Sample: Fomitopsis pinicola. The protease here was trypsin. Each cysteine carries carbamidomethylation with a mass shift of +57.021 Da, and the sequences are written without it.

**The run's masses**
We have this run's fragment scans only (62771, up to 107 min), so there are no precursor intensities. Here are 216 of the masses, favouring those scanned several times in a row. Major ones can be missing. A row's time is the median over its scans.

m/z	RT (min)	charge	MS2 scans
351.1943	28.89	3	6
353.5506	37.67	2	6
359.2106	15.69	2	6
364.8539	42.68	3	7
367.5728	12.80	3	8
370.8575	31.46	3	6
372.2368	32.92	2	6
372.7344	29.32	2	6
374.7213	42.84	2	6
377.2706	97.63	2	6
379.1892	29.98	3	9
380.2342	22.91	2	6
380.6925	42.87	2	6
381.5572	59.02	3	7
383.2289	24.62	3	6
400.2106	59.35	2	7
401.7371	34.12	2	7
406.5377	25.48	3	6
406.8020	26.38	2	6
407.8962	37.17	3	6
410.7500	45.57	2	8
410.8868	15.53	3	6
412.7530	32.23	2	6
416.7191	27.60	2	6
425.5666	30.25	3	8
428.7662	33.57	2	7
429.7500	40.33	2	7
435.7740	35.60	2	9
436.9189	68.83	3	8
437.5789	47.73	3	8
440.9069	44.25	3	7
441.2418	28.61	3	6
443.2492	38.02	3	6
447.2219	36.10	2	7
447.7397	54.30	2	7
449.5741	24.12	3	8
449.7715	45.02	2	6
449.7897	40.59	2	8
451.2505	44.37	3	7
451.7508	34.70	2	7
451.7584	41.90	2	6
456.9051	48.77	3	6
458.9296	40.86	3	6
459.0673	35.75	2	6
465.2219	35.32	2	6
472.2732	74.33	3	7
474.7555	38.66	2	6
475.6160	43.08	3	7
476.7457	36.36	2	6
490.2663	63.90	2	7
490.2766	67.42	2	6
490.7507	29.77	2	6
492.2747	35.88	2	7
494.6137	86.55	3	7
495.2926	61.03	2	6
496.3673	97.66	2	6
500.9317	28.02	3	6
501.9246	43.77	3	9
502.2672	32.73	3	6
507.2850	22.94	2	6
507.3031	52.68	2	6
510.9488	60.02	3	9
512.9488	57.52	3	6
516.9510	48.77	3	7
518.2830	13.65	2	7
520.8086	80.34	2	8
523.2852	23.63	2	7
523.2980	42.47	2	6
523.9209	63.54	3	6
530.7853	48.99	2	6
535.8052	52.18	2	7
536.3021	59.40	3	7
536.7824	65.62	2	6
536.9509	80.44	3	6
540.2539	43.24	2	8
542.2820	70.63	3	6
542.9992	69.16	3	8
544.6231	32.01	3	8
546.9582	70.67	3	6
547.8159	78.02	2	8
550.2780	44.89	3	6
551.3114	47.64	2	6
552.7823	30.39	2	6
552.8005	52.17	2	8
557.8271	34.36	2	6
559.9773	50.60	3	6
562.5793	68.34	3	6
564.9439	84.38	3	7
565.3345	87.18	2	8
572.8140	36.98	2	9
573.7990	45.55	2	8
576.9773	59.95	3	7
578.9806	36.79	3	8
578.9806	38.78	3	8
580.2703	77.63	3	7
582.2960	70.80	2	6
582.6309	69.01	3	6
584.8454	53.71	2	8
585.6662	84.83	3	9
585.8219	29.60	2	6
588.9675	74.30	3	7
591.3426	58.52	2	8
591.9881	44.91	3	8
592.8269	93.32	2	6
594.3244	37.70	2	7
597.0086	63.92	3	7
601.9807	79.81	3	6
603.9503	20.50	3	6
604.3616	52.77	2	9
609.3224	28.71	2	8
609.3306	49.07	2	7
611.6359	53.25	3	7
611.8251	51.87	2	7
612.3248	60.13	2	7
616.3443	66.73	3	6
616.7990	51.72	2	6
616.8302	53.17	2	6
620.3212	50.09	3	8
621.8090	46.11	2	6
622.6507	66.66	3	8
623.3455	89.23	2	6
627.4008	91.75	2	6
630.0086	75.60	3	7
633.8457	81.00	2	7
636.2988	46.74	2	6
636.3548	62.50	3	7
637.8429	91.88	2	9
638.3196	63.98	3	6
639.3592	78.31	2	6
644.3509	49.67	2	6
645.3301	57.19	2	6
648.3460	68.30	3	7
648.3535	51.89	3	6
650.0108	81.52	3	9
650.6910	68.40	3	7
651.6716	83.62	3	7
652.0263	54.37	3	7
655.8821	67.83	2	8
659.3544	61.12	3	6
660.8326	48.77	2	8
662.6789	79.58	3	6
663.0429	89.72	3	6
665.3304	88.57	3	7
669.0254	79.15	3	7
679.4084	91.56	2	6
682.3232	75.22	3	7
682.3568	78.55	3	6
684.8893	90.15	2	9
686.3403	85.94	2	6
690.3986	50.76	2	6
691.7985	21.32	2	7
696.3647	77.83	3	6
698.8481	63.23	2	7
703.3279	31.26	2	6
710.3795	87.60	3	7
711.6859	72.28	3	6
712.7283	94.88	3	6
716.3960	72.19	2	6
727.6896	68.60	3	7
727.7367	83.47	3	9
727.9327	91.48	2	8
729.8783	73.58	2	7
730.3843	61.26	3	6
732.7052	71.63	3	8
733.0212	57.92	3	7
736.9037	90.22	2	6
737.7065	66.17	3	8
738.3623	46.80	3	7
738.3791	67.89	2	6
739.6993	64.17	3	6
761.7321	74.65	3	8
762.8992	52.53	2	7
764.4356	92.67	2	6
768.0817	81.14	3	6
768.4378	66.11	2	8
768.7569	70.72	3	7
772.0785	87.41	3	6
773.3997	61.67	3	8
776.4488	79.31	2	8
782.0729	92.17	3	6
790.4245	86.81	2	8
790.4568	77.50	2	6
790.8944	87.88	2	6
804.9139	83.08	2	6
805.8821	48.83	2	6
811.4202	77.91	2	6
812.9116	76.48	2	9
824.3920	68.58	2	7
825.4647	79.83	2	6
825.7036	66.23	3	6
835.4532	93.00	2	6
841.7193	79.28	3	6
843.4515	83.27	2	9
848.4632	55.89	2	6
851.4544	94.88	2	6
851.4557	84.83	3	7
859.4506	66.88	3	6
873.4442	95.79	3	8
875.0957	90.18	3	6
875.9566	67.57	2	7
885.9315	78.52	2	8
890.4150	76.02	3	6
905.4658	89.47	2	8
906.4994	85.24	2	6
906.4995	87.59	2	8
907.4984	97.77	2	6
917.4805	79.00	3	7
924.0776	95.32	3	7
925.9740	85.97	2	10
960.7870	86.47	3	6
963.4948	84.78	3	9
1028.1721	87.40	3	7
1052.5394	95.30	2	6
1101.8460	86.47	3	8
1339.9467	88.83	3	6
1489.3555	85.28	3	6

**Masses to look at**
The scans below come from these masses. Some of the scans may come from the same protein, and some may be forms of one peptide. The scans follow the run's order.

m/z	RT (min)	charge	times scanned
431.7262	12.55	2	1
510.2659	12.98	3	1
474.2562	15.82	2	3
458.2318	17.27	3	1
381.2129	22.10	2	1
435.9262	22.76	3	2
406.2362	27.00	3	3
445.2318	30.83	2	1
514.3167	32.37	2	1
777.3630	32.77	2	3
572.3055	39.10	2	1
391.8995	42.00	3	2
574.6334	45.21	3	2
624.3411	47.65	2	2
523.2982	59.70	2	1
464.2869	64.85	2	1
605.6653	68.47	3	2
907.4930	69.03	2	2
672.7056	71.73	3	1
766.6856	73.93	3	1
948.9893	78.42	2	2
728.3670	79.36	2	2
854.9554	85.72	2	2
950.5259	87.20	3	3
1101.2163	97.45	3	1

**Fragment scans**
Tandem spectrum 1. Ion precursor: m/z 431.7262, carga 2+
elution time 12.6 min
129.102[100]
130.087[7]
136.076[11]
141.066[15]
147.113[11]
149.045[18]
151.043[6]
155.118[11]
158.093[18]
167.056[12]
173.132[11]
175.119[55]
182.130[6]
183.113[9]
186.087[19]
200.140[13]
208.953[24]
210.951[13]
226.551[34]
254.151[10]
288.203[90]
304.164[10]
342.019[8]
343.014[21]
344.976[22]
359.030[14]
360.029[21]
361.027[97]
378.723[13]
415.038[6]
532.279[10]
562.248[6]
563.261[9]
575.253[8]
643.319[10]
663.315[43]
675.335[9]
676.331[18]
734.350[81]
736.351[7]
Call: KAMEDLR
Assignment confidence: 0.90
Fragment ions:
mz,ion
158.093,y1-NH3
175.119,y1
182.130,b2-H2O
183.113,b2-NH3
200.140,b2
288.203,y2
532.279,y4
575.253,b5
663.315,y5
734.350,y6

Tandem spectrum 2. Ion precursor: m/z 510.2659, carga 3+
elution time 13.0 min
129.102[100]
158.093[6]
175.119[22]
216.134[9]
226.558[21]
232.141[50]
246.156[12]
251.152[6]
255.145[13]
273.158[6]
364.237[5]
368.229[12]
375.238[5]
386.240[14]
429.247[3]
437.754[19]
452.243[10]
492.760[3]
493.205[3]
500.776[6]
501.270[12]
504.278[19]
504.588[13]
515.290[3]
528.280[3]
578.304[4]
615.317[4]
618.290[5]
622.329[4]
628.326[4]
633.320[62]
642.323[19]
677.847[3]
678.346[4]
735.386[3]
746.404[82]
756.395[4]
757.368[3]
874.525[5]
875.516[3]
Call: REIENIRNEEAR
Assignment confidence: 0.99
Fragment ions:
mz,ion
158.093,y1-NH3
175.119,y1
246.156,y2
504.278,b8-H2O++
504.588,precursor-NH3+++
528.280,b4
618.290,y5
622.329,y10++
633.320,b10-H2O++
642.323,b5
677.847,b11++
678.346,b11++ isotope
757.368,y6-NH3
Looks chimeric with: GSKLEETVR [z=2] - b3 273.158, y3 375.238, b4 386.240, y6 746.404

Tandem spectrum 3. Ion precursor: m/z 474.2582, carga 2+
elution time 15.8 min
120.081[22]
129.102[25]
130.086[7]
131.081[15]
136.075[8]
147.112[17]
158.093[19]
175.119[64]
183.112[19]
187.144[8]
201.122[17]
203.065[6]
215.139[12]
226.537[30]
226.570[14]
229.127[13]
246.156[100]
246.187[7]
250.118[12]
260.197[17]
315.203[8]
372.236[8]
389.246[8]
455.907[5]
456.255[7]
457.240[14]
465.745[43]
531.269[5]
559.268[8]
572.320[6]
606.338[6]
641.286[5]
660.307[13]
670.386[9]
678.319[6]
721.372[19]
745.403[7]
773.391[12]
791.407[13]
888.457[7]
Call: RLCETLR
Assignment confidence: 0.80
Fragment ions:
mz,ion
158.093,y1-NH3
175.119,y1
389.246,y3
465.745,precursor-NH3++
531.269,a4
559.268,b4
660.307,b5
678.319,y5
773.391,b6
791.407,y6

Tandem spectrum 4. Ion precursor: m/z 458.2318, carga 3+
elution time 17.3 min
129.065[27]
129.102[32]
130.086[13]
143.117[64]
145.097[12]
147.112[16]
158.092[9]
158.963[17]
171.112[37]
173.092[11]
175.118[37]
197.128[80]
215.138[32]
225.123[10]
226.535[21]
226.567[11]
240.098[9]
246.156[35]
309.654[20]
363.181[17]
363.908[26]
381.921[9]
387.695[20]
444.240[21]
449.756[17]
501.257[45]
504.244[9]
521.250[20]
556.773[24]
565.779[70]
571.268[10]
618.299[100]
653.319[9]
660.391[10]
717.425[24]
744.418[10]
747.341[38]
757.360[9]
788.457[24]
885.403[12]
Call: EIENIRNEEAR
Assignment confidence: 0.99
Fragment ions:
mz,ion
158.092,y1-NH3
175.118,y1
215.138,a2
225.123,b2-H2O
246.156,y2
387.695,y6++
444.240,y7++
501.257,y8++
504.244,y4
556.773,y9-H2O++
565.779,y9++
757.360,y6-NH3
Looks chimeric with: AVEPSAGMR [z=2] - b2 171.112, y3 363.181, y5 521.250, y6 618.299, y7 747.341

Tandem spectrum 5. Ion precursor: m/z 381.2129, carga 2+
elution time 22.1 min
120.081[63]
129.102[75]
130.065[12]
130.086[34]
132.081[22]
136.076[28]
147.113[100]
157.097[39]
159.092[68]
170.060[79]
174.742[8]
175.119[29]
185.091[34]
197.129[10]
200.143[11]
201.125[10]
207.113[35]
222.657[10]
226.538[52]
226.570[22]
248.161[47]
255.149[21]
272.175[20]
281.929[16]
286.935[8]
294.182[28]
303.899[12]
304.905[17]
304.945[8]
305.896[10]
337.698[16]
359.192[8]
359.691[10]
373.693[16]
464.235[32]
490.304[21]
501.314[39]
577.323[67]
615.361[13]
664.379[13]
Call: SPSPVFK
Assignment confidence: 0.85
Fragment ions:
mz,ion
120.081,imm. F
129.102,y1-H2O
130.086,y1-NH3
147.113,y1
157.097,a2
185.091,b2
294.182,y2
337.698,y6++
490.304,y4

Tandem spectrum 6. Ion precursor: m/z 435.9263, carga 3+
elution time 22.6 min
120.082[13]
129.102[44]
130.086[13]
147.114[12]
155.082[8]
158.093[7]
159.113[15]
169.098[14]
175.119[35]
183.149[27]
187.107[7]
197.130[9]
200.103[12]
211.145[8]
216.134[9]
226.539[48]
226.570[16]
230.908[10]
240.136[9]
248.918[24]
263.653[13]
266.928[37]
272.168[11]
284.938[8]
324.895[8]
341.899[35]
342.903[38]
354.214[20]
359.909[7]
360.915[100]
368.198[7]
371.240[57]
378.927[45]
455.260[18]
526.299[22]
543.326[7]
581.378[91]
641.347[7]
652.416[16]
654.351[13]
Call: SKAPAAQAPIPVR
Assignment confidence: 0.99
Fragment ions:
mz,ion
158.093,y1-NH3
175.119,y1
216.134,b2
240.136,internal APA
263.653,b6++
354.214,y3-NH3
371.240,y3
455.260,b5
526.299,b6
581.378,y5
652.416,y6

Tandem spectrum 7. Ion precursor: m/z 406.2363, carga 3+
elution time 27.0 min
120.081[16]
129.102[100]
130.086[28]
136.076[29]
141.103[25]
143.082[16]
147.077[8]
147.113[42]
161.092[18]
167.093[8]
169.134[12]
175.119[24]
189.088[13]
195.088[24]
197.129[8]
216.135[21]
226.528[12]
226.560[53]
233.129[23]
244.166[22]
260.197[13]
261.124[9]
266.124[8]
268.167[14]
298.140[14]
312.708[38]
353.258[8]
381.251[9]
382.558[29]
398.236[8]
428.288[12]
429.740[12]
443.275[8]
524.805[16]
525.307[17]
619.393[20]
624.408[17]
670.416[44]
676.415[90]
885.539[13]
Call: APYSKPEAILK
Assignment confidence: 0.99
Fragment ions:
mz,ion
129.102,y1-H2O
130.086,y1-NH3
136.076,imm. Y
141.103,a2
147.113,y1
260.197,y2
298.140,internal PEA
382.558,y10+++
443.275,y8++
524.805,y9++
525.307,y9++ isotope
670.416,y6
885.539,y8

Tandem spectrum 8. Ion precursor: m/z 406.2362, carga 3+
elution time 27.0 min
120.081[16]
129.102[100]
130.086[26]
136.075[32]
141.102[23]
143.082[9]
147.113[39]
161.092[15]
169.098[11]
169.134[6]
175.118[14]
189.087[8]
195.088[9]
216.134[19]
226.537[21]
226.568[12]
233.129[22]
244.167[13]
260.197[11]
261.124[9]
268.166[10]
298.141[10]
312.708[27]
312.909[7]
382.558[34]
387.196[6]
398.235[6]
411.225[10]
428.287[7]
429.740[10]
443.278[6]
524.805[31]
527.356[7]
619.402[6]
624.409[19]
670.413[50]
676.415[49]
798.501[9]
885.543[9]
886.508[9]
The same precursor as scan 7 and at about the same time. Recurring here: that scan's y1, y2, y6, y8, y8++, y9++ and y10+++.
Call: APYSKPEAILK
Assignment confidence: 0.99
Fragment ions:
mz,ion
129.102,y1-H2O
130.086,y1-NH3
136.075,imm. Y
141.102,a2
147.113,y1
169.098,b2
260.197,y2
298.141,internal PEA
382.558,y10+++
387.196,b7++
411.225,internal PEAI
443.278,y8++
524.805,y9++
670.413,y6
798.501,y7
885.543,y8

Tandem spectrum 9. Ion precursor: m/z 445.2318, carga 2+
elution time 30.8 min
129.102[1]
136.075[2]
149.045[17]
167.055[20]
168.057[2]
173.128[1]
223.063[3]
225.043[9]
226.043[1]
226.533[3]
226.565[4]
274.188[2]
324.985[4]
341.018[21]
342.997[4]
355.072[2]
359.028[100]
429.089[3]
Call: QAGLMDVR
Assignment confidence: 0.60
Fragment ions:
mz,ion
274.188,y2

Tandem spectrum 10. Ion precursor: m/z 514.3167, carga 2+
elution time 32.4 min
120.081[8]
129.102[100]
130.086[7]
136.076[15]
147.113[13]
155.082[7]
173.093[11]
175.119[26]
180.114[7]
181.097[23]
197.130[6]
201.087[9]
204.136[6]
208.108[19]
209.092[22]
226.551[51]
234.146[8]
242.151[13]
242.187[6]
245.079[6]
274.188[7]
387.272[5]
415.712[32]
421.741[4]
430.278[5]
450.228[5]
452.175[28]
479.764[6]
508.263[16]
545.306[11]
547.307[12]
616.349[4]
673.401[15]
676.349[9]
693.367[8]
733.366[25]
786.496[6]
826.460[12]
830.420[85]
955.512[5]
Call: AGLLKDALAR
Assignment confidence: 0.90
Fragment ions:
mz,ion
175.119,y1
242.151,b3
430.278,y4
545.306,y5
673.401,y6

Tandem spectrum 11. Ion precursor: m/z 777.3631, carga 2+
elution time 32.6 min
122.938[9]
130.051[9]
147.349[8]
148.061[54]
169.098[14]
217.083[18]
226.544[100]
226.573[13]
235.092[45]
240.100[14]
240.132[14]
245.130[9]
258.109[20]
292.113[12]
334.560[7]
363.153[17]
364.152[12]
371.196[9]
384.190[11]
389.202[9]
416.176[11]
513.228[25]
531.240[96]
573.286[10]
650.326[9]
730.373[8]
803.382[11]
Call: TSSITTTTTEPAAGSE
Assignment confidence: 0.90
Fragment ions:
mz,ion
130.051,y1-H2O
148.061,y1
169.098,internal PA
217.083,y2-H2O
235.092,y2
240.132,internal PAA
258.109,b3-H2O
292.113,y3
363.153,y4
371.196,b4-H2O
384.190,internal PAAGS
389.202,b4
416.176,y5-H2O
513.228,y6-H2O
531.240,y6
573.286,b6-H2O

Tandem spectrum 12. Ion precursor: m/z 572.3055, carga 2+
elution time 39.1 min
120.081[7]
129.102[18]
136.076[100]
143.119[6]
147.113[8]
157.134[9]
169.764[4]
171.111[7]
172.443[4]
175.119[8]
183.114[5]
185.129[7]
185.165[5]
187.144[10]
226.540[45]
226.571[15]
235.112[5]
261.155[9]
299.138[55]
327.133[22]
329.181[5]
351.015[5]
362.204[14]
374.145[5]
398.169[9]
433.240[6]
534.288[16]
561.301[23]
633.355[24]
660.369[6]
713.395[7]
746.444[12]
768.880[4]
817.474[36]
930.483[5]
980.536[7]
Call: YYAIVTATGGK
Assignment confidence: 0.99
Fragment ions:
mz,ion
129.102,y1-H2O
136.076,imm. Y
147.113,y1
157.134,internal AI-CO
185.129,internal AI
261.155,y3
299.138,a2
327.133,b2
362.204,y4
398.169,b3
433.240,y5
534.288,y6
633.355,y7
746.444,y8
817.474,y9
980.536,y10

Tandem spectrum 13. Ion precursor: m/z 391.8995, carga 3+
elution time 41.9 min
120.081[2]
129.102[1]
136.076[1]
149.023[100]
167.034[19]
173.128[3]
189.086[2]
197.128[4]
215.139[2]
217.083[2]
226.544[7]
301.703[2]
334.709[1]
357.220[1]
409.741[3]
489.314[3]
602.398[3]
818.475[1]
Call: ELLSELSVRK
Assignment confidence: 0.90
Fragment ions:
mz,ion
129.102,y1-H2O
215.139,a2
301.703,y5++
357.220,y6-H2O++
409.741,y7++
489.314,y4
602.398,y5
818.475,y7

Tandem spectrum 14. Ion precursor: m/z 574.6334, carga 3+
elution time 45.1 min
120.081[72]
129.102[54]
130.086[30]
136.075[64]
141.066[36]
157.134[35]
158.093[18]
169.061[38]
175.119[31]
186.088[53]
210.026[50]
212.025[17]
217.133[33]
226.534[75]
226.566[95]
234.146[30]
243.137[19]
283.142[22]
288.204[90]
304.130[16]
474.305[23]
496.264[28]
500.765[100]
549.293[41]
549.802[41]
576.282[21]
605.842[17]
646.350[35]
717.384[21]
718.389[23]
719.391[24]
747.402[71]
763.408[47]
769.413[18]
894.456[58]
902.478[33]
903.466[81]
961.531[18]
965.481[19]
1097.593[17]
Call: ANYYLHQLDKELSK
Assignment confidence: 0.90
Fragment ions:
mz,ion
129.102,y1-H2O
130.086,y1-NH3
136.075,imm. Y
158.093,a2
169.061,b2-NH3
186.088,b2
234.146,y2
549.293,y9++
605.842,y10++
719.391,y6
1097.593,y9

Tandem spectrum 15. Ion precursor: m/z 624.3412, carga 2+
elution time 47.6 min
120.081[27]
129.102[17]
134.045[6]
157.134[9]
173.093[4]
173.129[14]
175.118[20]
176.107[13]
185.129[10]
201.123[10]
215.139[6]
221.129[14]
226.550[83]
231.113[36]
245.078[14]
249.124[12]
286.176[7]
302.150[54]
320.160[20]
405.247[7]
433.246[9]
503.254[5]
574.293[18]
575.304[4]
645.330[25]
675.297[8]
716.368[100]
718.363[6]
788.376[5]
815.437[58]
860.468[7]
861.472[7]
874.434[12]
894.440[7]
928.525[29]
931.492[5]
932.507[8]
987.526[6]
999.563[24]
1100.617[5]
Call: FTALVAAAQAER
Assignment confidence: 0.99
Fragment ions:
mz,ion
120.081,imm. F
157.134,internal AL-CO
173.093,internal TA
175.118,y1
185.129,internal AL
221.129,a2
231.113,b2-H2O
249.124,b2
286.176,internal TAL
302.150,b3-H2O
320.160,b3
405.247,a4
433.246,b4
503.254,y4
574.293,y5
645.330,y6
716.368,y7
815.437,y8
928.525,y9
999.563,y10
1100.617,y11

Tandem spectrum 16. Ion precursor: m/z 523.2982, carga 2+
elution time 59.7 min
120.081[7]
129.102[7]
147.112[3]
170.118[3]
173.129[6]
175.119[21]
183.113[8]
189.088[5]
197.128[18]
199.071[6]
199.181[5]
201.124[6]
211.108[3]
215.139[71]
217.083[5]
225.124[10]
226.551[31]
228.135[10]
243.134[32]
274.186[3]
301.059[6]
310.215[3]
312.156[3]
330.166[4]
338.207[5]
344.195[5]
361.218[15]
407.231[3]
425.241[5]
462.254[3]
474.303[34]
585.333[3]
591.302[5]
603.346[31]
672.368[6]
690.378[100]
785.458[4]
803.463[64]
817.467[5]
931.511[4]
Against scan 13, the neutral mass is about 128.09 Da lighter. Shifted by that mass: that scan's y4 to 361.218 (y3 here), y5 to 474.303 (y4 here), y7 to 690.378 (y6 here).
Call: ELLSELSVR
Assignment confidence: 0.99
Fragment ions:
mz,ion
173.129,internal LS-CO
175.119,y1
183.113,internal LS-H2O
189.088,internal SE-CO
199.071,internal SE-H2O
201.124,internal LS
215.139,a2
217.083,internal SE
225.124,b2-H2O
243.134,b2
274.186,y2
312.156,internal LSE-H2O
330.166,internal LSE
338.207,b3-H2O
344.195,y3-NH3
361.218,y3
425.241,b4-H2O
474.303,y4
585.333,y5-H2O
603.346,y5
672.368,y6-H2O
690.378,y6
785.458,y7-H2O
803.463,y7
Looks chimeric with: LNLLESVEK [z=2] - y1 147.112, b2 228.135, y4 462.254, y5 591.302, y7 817.467, y8 931.511

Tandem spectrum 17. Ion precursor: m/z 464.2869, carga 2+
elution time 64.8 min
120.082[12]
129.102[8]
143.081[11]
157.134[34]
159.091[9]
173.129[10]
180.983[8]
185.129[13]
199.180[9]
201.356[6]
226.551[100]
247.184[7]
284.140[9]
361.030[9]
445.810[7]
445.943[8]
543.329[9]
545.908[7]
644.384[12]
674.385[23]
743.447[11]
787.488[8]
Call: ALVTPWLK
Assignment confidence: 0.90
Fragment ions:
mz,ion
129.102,y1-H2O
157.134,a2
159.091,imm. W
185.129,b2
543.329,y4
644.384,y5
743.447,y6

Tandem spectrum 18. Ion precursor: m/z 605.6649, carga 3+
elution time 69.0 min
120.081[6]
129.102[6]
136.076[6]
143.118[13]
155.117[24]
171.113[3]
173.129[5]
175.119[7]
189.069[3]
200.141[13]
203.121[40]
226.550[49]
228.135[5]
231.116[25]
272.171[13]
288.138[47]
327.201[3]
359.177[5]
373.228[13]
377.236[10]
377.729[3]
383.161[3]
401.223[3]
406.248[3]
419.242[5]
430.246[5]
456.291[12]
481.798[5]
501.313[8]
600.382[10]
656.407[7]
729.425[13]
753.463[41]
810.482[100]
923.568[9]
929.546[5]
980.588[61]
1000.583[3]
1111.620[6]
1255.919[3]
Call: NIAQNSSVASIEVVINR as its M+1 isotope
Assignment confidence: 0.90
Fragment ions:
mz,ion
175.119,y1
200.141,a2
228.135,b2
501.313,y4
600.382,y5
729.425,y6
929.546,y8
1000.583,y9

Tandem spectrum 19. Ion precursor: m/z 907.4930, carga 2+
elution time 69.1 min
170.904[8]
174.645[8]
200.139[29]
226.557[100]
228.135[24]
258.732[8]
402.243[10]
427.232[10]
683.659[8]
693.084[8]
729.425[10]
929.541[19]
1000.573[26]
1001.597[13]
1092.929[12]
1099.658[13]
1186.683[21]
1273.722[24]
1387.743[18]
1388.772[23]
Call: NIAQNSSVASIEVVINR
Assignment confidence: 0.99
Fragment ions:
mz,ion
200.139,a2
228.135,b2
402.243,y3
427.232,b4
729.425,y6
929.541,y8
1000.573,y9
1099.658,y10
1186.683,y11
1273.722,y12
1387.743,y13

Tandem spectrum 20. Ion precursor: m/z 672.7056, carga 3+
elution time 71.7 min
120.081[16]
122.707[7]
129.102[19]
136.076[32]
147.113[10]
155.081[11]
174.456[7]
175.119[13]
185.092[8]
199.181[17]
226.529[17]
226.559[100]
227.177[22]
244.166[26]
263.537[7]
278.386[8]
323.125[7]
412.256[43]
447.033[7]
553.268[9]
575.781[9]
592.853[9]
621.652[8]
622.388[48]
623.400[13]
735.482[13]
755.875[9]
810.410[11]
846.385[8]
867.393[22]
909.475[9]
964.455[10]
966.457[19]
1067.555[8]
Call: ATLEHEDAVTTLLPLPAPK
Assignment confidence: 0.90
Fragment ions:
mz,ion
129.102,y1-H2O
147.113,y1
155.081,b2-H2O
244.166,y2
412.256,y4
575.781,b11-H2O++
622.388,y6
735.482,y7
867.393,b8
966.457,b9

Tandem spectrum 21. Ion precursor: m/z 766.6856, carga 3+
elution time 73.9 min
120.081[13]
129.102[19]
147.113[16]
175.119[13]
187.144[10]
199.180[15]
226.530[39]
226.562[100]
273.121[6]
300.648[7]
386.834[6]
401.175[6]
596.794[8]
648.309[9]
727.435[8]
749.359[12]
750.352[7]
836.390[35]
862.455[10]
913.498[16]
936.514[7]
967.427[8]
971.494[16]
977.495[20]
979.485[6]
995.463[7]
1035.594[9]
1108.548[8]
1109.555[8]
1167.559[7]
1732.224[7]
Call: GTLKVDIEDMDNMSTDNLMR
Assignment confidence: 0.90
Fragment ions:
mz,ion
175.119,y1
648.309,y5
727.435,b7
749.359,y6
836.390,y7
967.427,y8
971.494,b9

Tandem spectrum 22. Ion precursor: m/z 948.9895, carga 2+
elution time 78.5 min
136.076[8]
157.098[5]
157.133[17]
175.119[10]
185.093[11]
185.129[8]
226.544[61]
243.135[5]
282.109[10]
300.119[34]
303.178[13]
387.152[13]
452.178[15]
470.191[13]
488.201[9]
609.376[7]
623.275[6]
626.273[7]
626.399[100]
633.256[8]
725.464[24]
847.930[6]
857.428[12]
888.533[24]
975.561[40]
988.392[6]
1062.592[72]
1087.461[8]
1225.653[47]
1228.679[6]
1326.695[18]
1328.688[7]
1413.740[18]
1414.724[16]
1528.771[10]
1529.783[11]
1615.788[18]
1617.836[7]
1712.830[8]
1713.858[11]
Call: ALPSDSTYSSYVPLLQR
Assignment confidence: 0.99
Fragment ions:
mz,ion
136.076,imm. Y
157.098,internal PS-CO
157.133,a2
175.119,y1
185.093,internal PS
185.129,b2
282.109,internal PSD-H2O
300.119,internal PSD
303.178,y2
387.152,internal PSDS
488.201,internal PSDST
609.376,y5-NH3
626.399,y5
725.464,y6
847.930,y15-H2O++
888.533,y7
975.561,y8
1062.592,y9
1225.653,y10
1326.695,y11
1413.740,y12
1528.771,y13
1529.783,y13 isotope
1615.788,y14
1712.830,y15

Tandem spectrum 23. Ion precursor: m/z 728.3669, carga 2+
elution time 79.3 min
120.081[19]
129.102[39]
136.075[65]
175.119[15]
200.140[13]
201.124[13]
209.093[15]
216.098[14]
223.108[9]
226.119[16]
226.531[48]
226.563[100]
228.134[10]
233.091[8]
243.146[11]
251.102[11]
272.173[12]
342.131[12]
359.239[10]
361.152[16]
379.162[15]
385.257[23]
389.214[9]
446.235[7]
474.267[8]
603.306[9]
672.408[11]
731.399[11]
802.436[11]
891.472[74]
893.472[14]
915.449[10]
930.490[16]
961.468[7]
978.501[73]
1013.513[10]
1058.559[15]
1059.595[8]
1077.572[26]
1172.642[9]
Call: YSQVSPFFDLPR
Assignment confidence: 0.99
Fragment ions:
mz,ion
120.081,imm. F
136.075,imm. Y
175.119,y1
200.140,internal QV-CO
216.098,internal SQ
223.108,a2
228.134,internal QV
233.091,b2-H2O
251.102,b2
272.173,y2
361.152,b3-H2O
379.162,b3
385.257,y3
446.235,y7++
891.472,y7
961.468,y8-NH3
978.501,y8
1077.572,y9
Looks chimeric with: NKLNDLEDALQQAKEDLAR [z=3] - b2 243.146, y3 359.239, y4 474.267, y5 603.306, y6 731.399, y9 1058.559

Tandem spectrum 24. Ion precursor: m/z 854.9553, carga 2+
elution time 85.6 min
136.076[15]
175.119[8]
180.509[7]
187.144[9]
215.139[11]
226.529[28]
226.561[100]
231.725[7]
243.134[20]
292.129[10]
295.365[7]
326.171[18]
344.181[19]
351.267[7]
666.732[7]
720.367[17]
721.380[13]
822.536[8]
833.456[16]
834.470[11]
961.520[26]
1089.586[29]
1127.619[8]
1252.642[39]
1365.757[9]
Call: LETIYQQIAQQAFR
Assignment confidence: 0.99
Fragment ions:
mz,ion
136.076,imm. Y
175.119,y1
215.139,a2
243.134,b2
292.129,internal YQ
326.171,b3-H2O
344.181,b3
833.456,y7
961.520,y8
1089.586,y9
1252.642,y10

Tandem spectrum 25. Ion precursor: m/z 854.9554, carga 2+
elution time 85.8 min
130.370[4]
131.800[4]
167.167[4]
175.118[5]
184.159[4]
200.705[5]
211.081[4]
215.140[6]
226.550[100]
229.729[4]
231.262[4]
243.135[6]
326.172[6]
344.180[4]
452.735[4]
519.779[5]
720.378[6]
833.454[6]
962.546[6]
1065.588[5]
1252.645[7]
The same precursor as scan 24 and at about the same time. Recurring here: scan 24's b2, b3, y1, y7 and y10.
Call: LETIYQQIAQQAFR
Assignment confidence: 0.90
Fragment ions:
mz,ion
175.118,y1
215.140,a2
243.135,b2
326.172,b3-H2O
344.180,b3
720.378,y6
833.454,y7
1252.645,y10

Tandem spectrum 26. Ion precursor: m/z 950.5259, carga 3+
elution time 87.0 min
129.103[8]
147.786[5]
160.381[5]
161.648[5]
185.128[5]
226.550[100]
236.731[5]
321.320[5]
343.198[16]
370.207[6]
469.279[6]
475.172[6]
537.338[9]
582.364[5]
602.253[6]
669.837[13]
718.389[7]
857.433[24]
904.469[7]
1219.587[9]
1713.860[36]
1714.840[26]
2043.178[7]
Call: LAGQVLISALAVPVGLQGEESVAEEGKGK
Assignment confidence: 0.90
Fragment ions:
mz,ion
129.103,y1-H2O
185.128,b2
343.198,internal SALA
370.207,b4
469.279,b5
582.364,b6
857.433,y17++
904.469,y9
1219.587,y12
1713.860,y17

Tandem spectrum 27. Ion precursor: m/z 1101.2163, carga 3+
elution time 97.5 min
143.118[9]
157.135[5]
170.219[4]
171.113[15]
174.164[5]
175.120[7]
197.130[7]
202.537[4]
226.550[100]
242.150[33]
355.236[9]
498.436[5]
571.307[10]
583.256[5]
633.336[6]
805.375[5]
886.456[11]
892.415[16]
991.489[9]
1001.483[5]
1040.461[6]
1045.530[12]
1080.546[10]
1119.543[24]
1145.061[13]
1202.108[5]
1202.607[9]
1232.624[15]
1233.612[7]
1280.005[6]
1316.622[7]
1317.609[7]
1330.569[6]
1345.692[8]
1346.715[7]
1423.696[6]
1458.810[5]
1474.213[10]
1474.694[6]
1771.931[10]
Call: AVALTDVDDLEASETPESILLGAVSGDQSKDR
Assignment confidence: 0.99
Fragment ions:
mz,ion
143.118,a2
171.113,b2
175.120,y1
242.150,b3
355.236,b4
571.307,b6
633.336,y5
805.375,y7
886.456,y17++
892.415,y8
991.489,y9
1080.546,y21++
1119.543,y11
1145.061,y22++
1232.624,y12
1316.622,y25++
1345.692,y13
1423.696,y27++
1458.810,y14
1474.213,y28++
1771.931,y17

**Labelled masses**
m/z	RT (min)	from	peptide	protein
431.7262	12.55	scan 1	KAMEDLR	TIF32
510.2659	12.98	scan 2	REIENIRNEEAR	TIF32
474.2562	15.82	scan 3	RLCETLR (uncertain)	TIF32, if the peptide is right
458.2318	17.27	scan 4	EIENIRNEEAR	TIF32
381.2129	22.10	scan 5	SPSPVFK	Uncharacterized protein (S8EN00)
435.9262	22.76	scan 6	SKAPAAQAPIPVR	TIF32
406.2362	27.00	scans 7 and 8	APYSKPEAILK	TIF32
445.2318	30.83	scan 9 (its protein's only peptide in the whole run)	QAGLMDVR (uncertain)	Cysteine proteinase 1, mitochondrial (S8ELA0), if the peptide is right (rests on one peptide)
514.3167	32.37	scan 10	AGLLKDALAR	TIF32
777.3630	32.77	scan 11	TSSITTTTTEPAAGSE	Protein YOP1 (S8E4K5)
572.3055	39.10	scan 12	YYAIVTATGGK	TIF32
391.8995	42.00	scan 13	ELLSELSVRK	TIF32
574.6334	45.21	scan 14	ANYYLHQLDKELSK	Protein YOP1 (S8E4K5)
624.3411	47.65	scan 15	FTALVAAAQAER	TIF32
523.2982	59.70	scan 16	ELLSELSVR	TIF32
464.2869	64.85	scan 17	ALVTPWLK	TIF32
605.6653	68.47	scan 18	NIAQNSSVASIEVVINR as its M+1 isotope	TIF32
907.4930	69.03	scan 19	NIAQNSSVASIEVVINR	TIF32
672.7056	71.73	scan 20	ATLEHEDAVTTLLPLPAPK	Uncharacterized protein (S8EN00)
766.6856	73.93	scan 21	GTLKVDIEDMDNMSTDNLMR	TIF32
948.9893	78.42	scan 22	ALPSDSTYSSYVPLLQR	TIF32
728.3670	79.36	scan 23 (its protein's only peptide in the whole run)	YSQVSPFFDLPR	EamA domain-containing protein (S8ENY9) (rests on one peptide)
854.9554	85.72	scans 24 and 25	LETIYQQIAQQAFR	TIF32
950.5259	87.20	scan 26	LAGQVLISALAVPVGLQGEESVAEEGKGK	TIF32
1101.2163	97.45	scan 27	AVALTDVDDLEASETPESILLGAVSGDQSKDR	TIF32

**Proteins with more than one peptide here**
- Scans 1, 2, 4, 6, 7, 8, 10, 12, 13, 15, 16, 17, 18, 19, 21, 22, 24, 25, 26 and 27: 17 peptides of Eukaryotic translation initiation factor 3 subunit A (TIF32, S8FHL2, Fomitopsis schrenkii). These scans cover residues 2-12, 76-92, 111-142, 146-153, 172-185, 301-311, 319-347, 364-373, 409-425, 561-572, 587-596, 618-624, 633-644, 654-673 and 897-909 of its 1017 residues. Scan 3 may belong here too.
- Scans 5 and 20: 2 peptides of Uncharacterized protein (FOMPIDRAFT_1039482, S8EN00, Fomitopsis schrenkii). These scans cover residues 234-240 and 339-357 of its 418 residues.
- Scans 11 and 14: 2 peptides of Protein YOP1 (FOMPIDRAFT_1124144, S8E4K5, Fomitopsis schrenkii). These scans cover residues 19-32 and 165-180 of its 180 residues.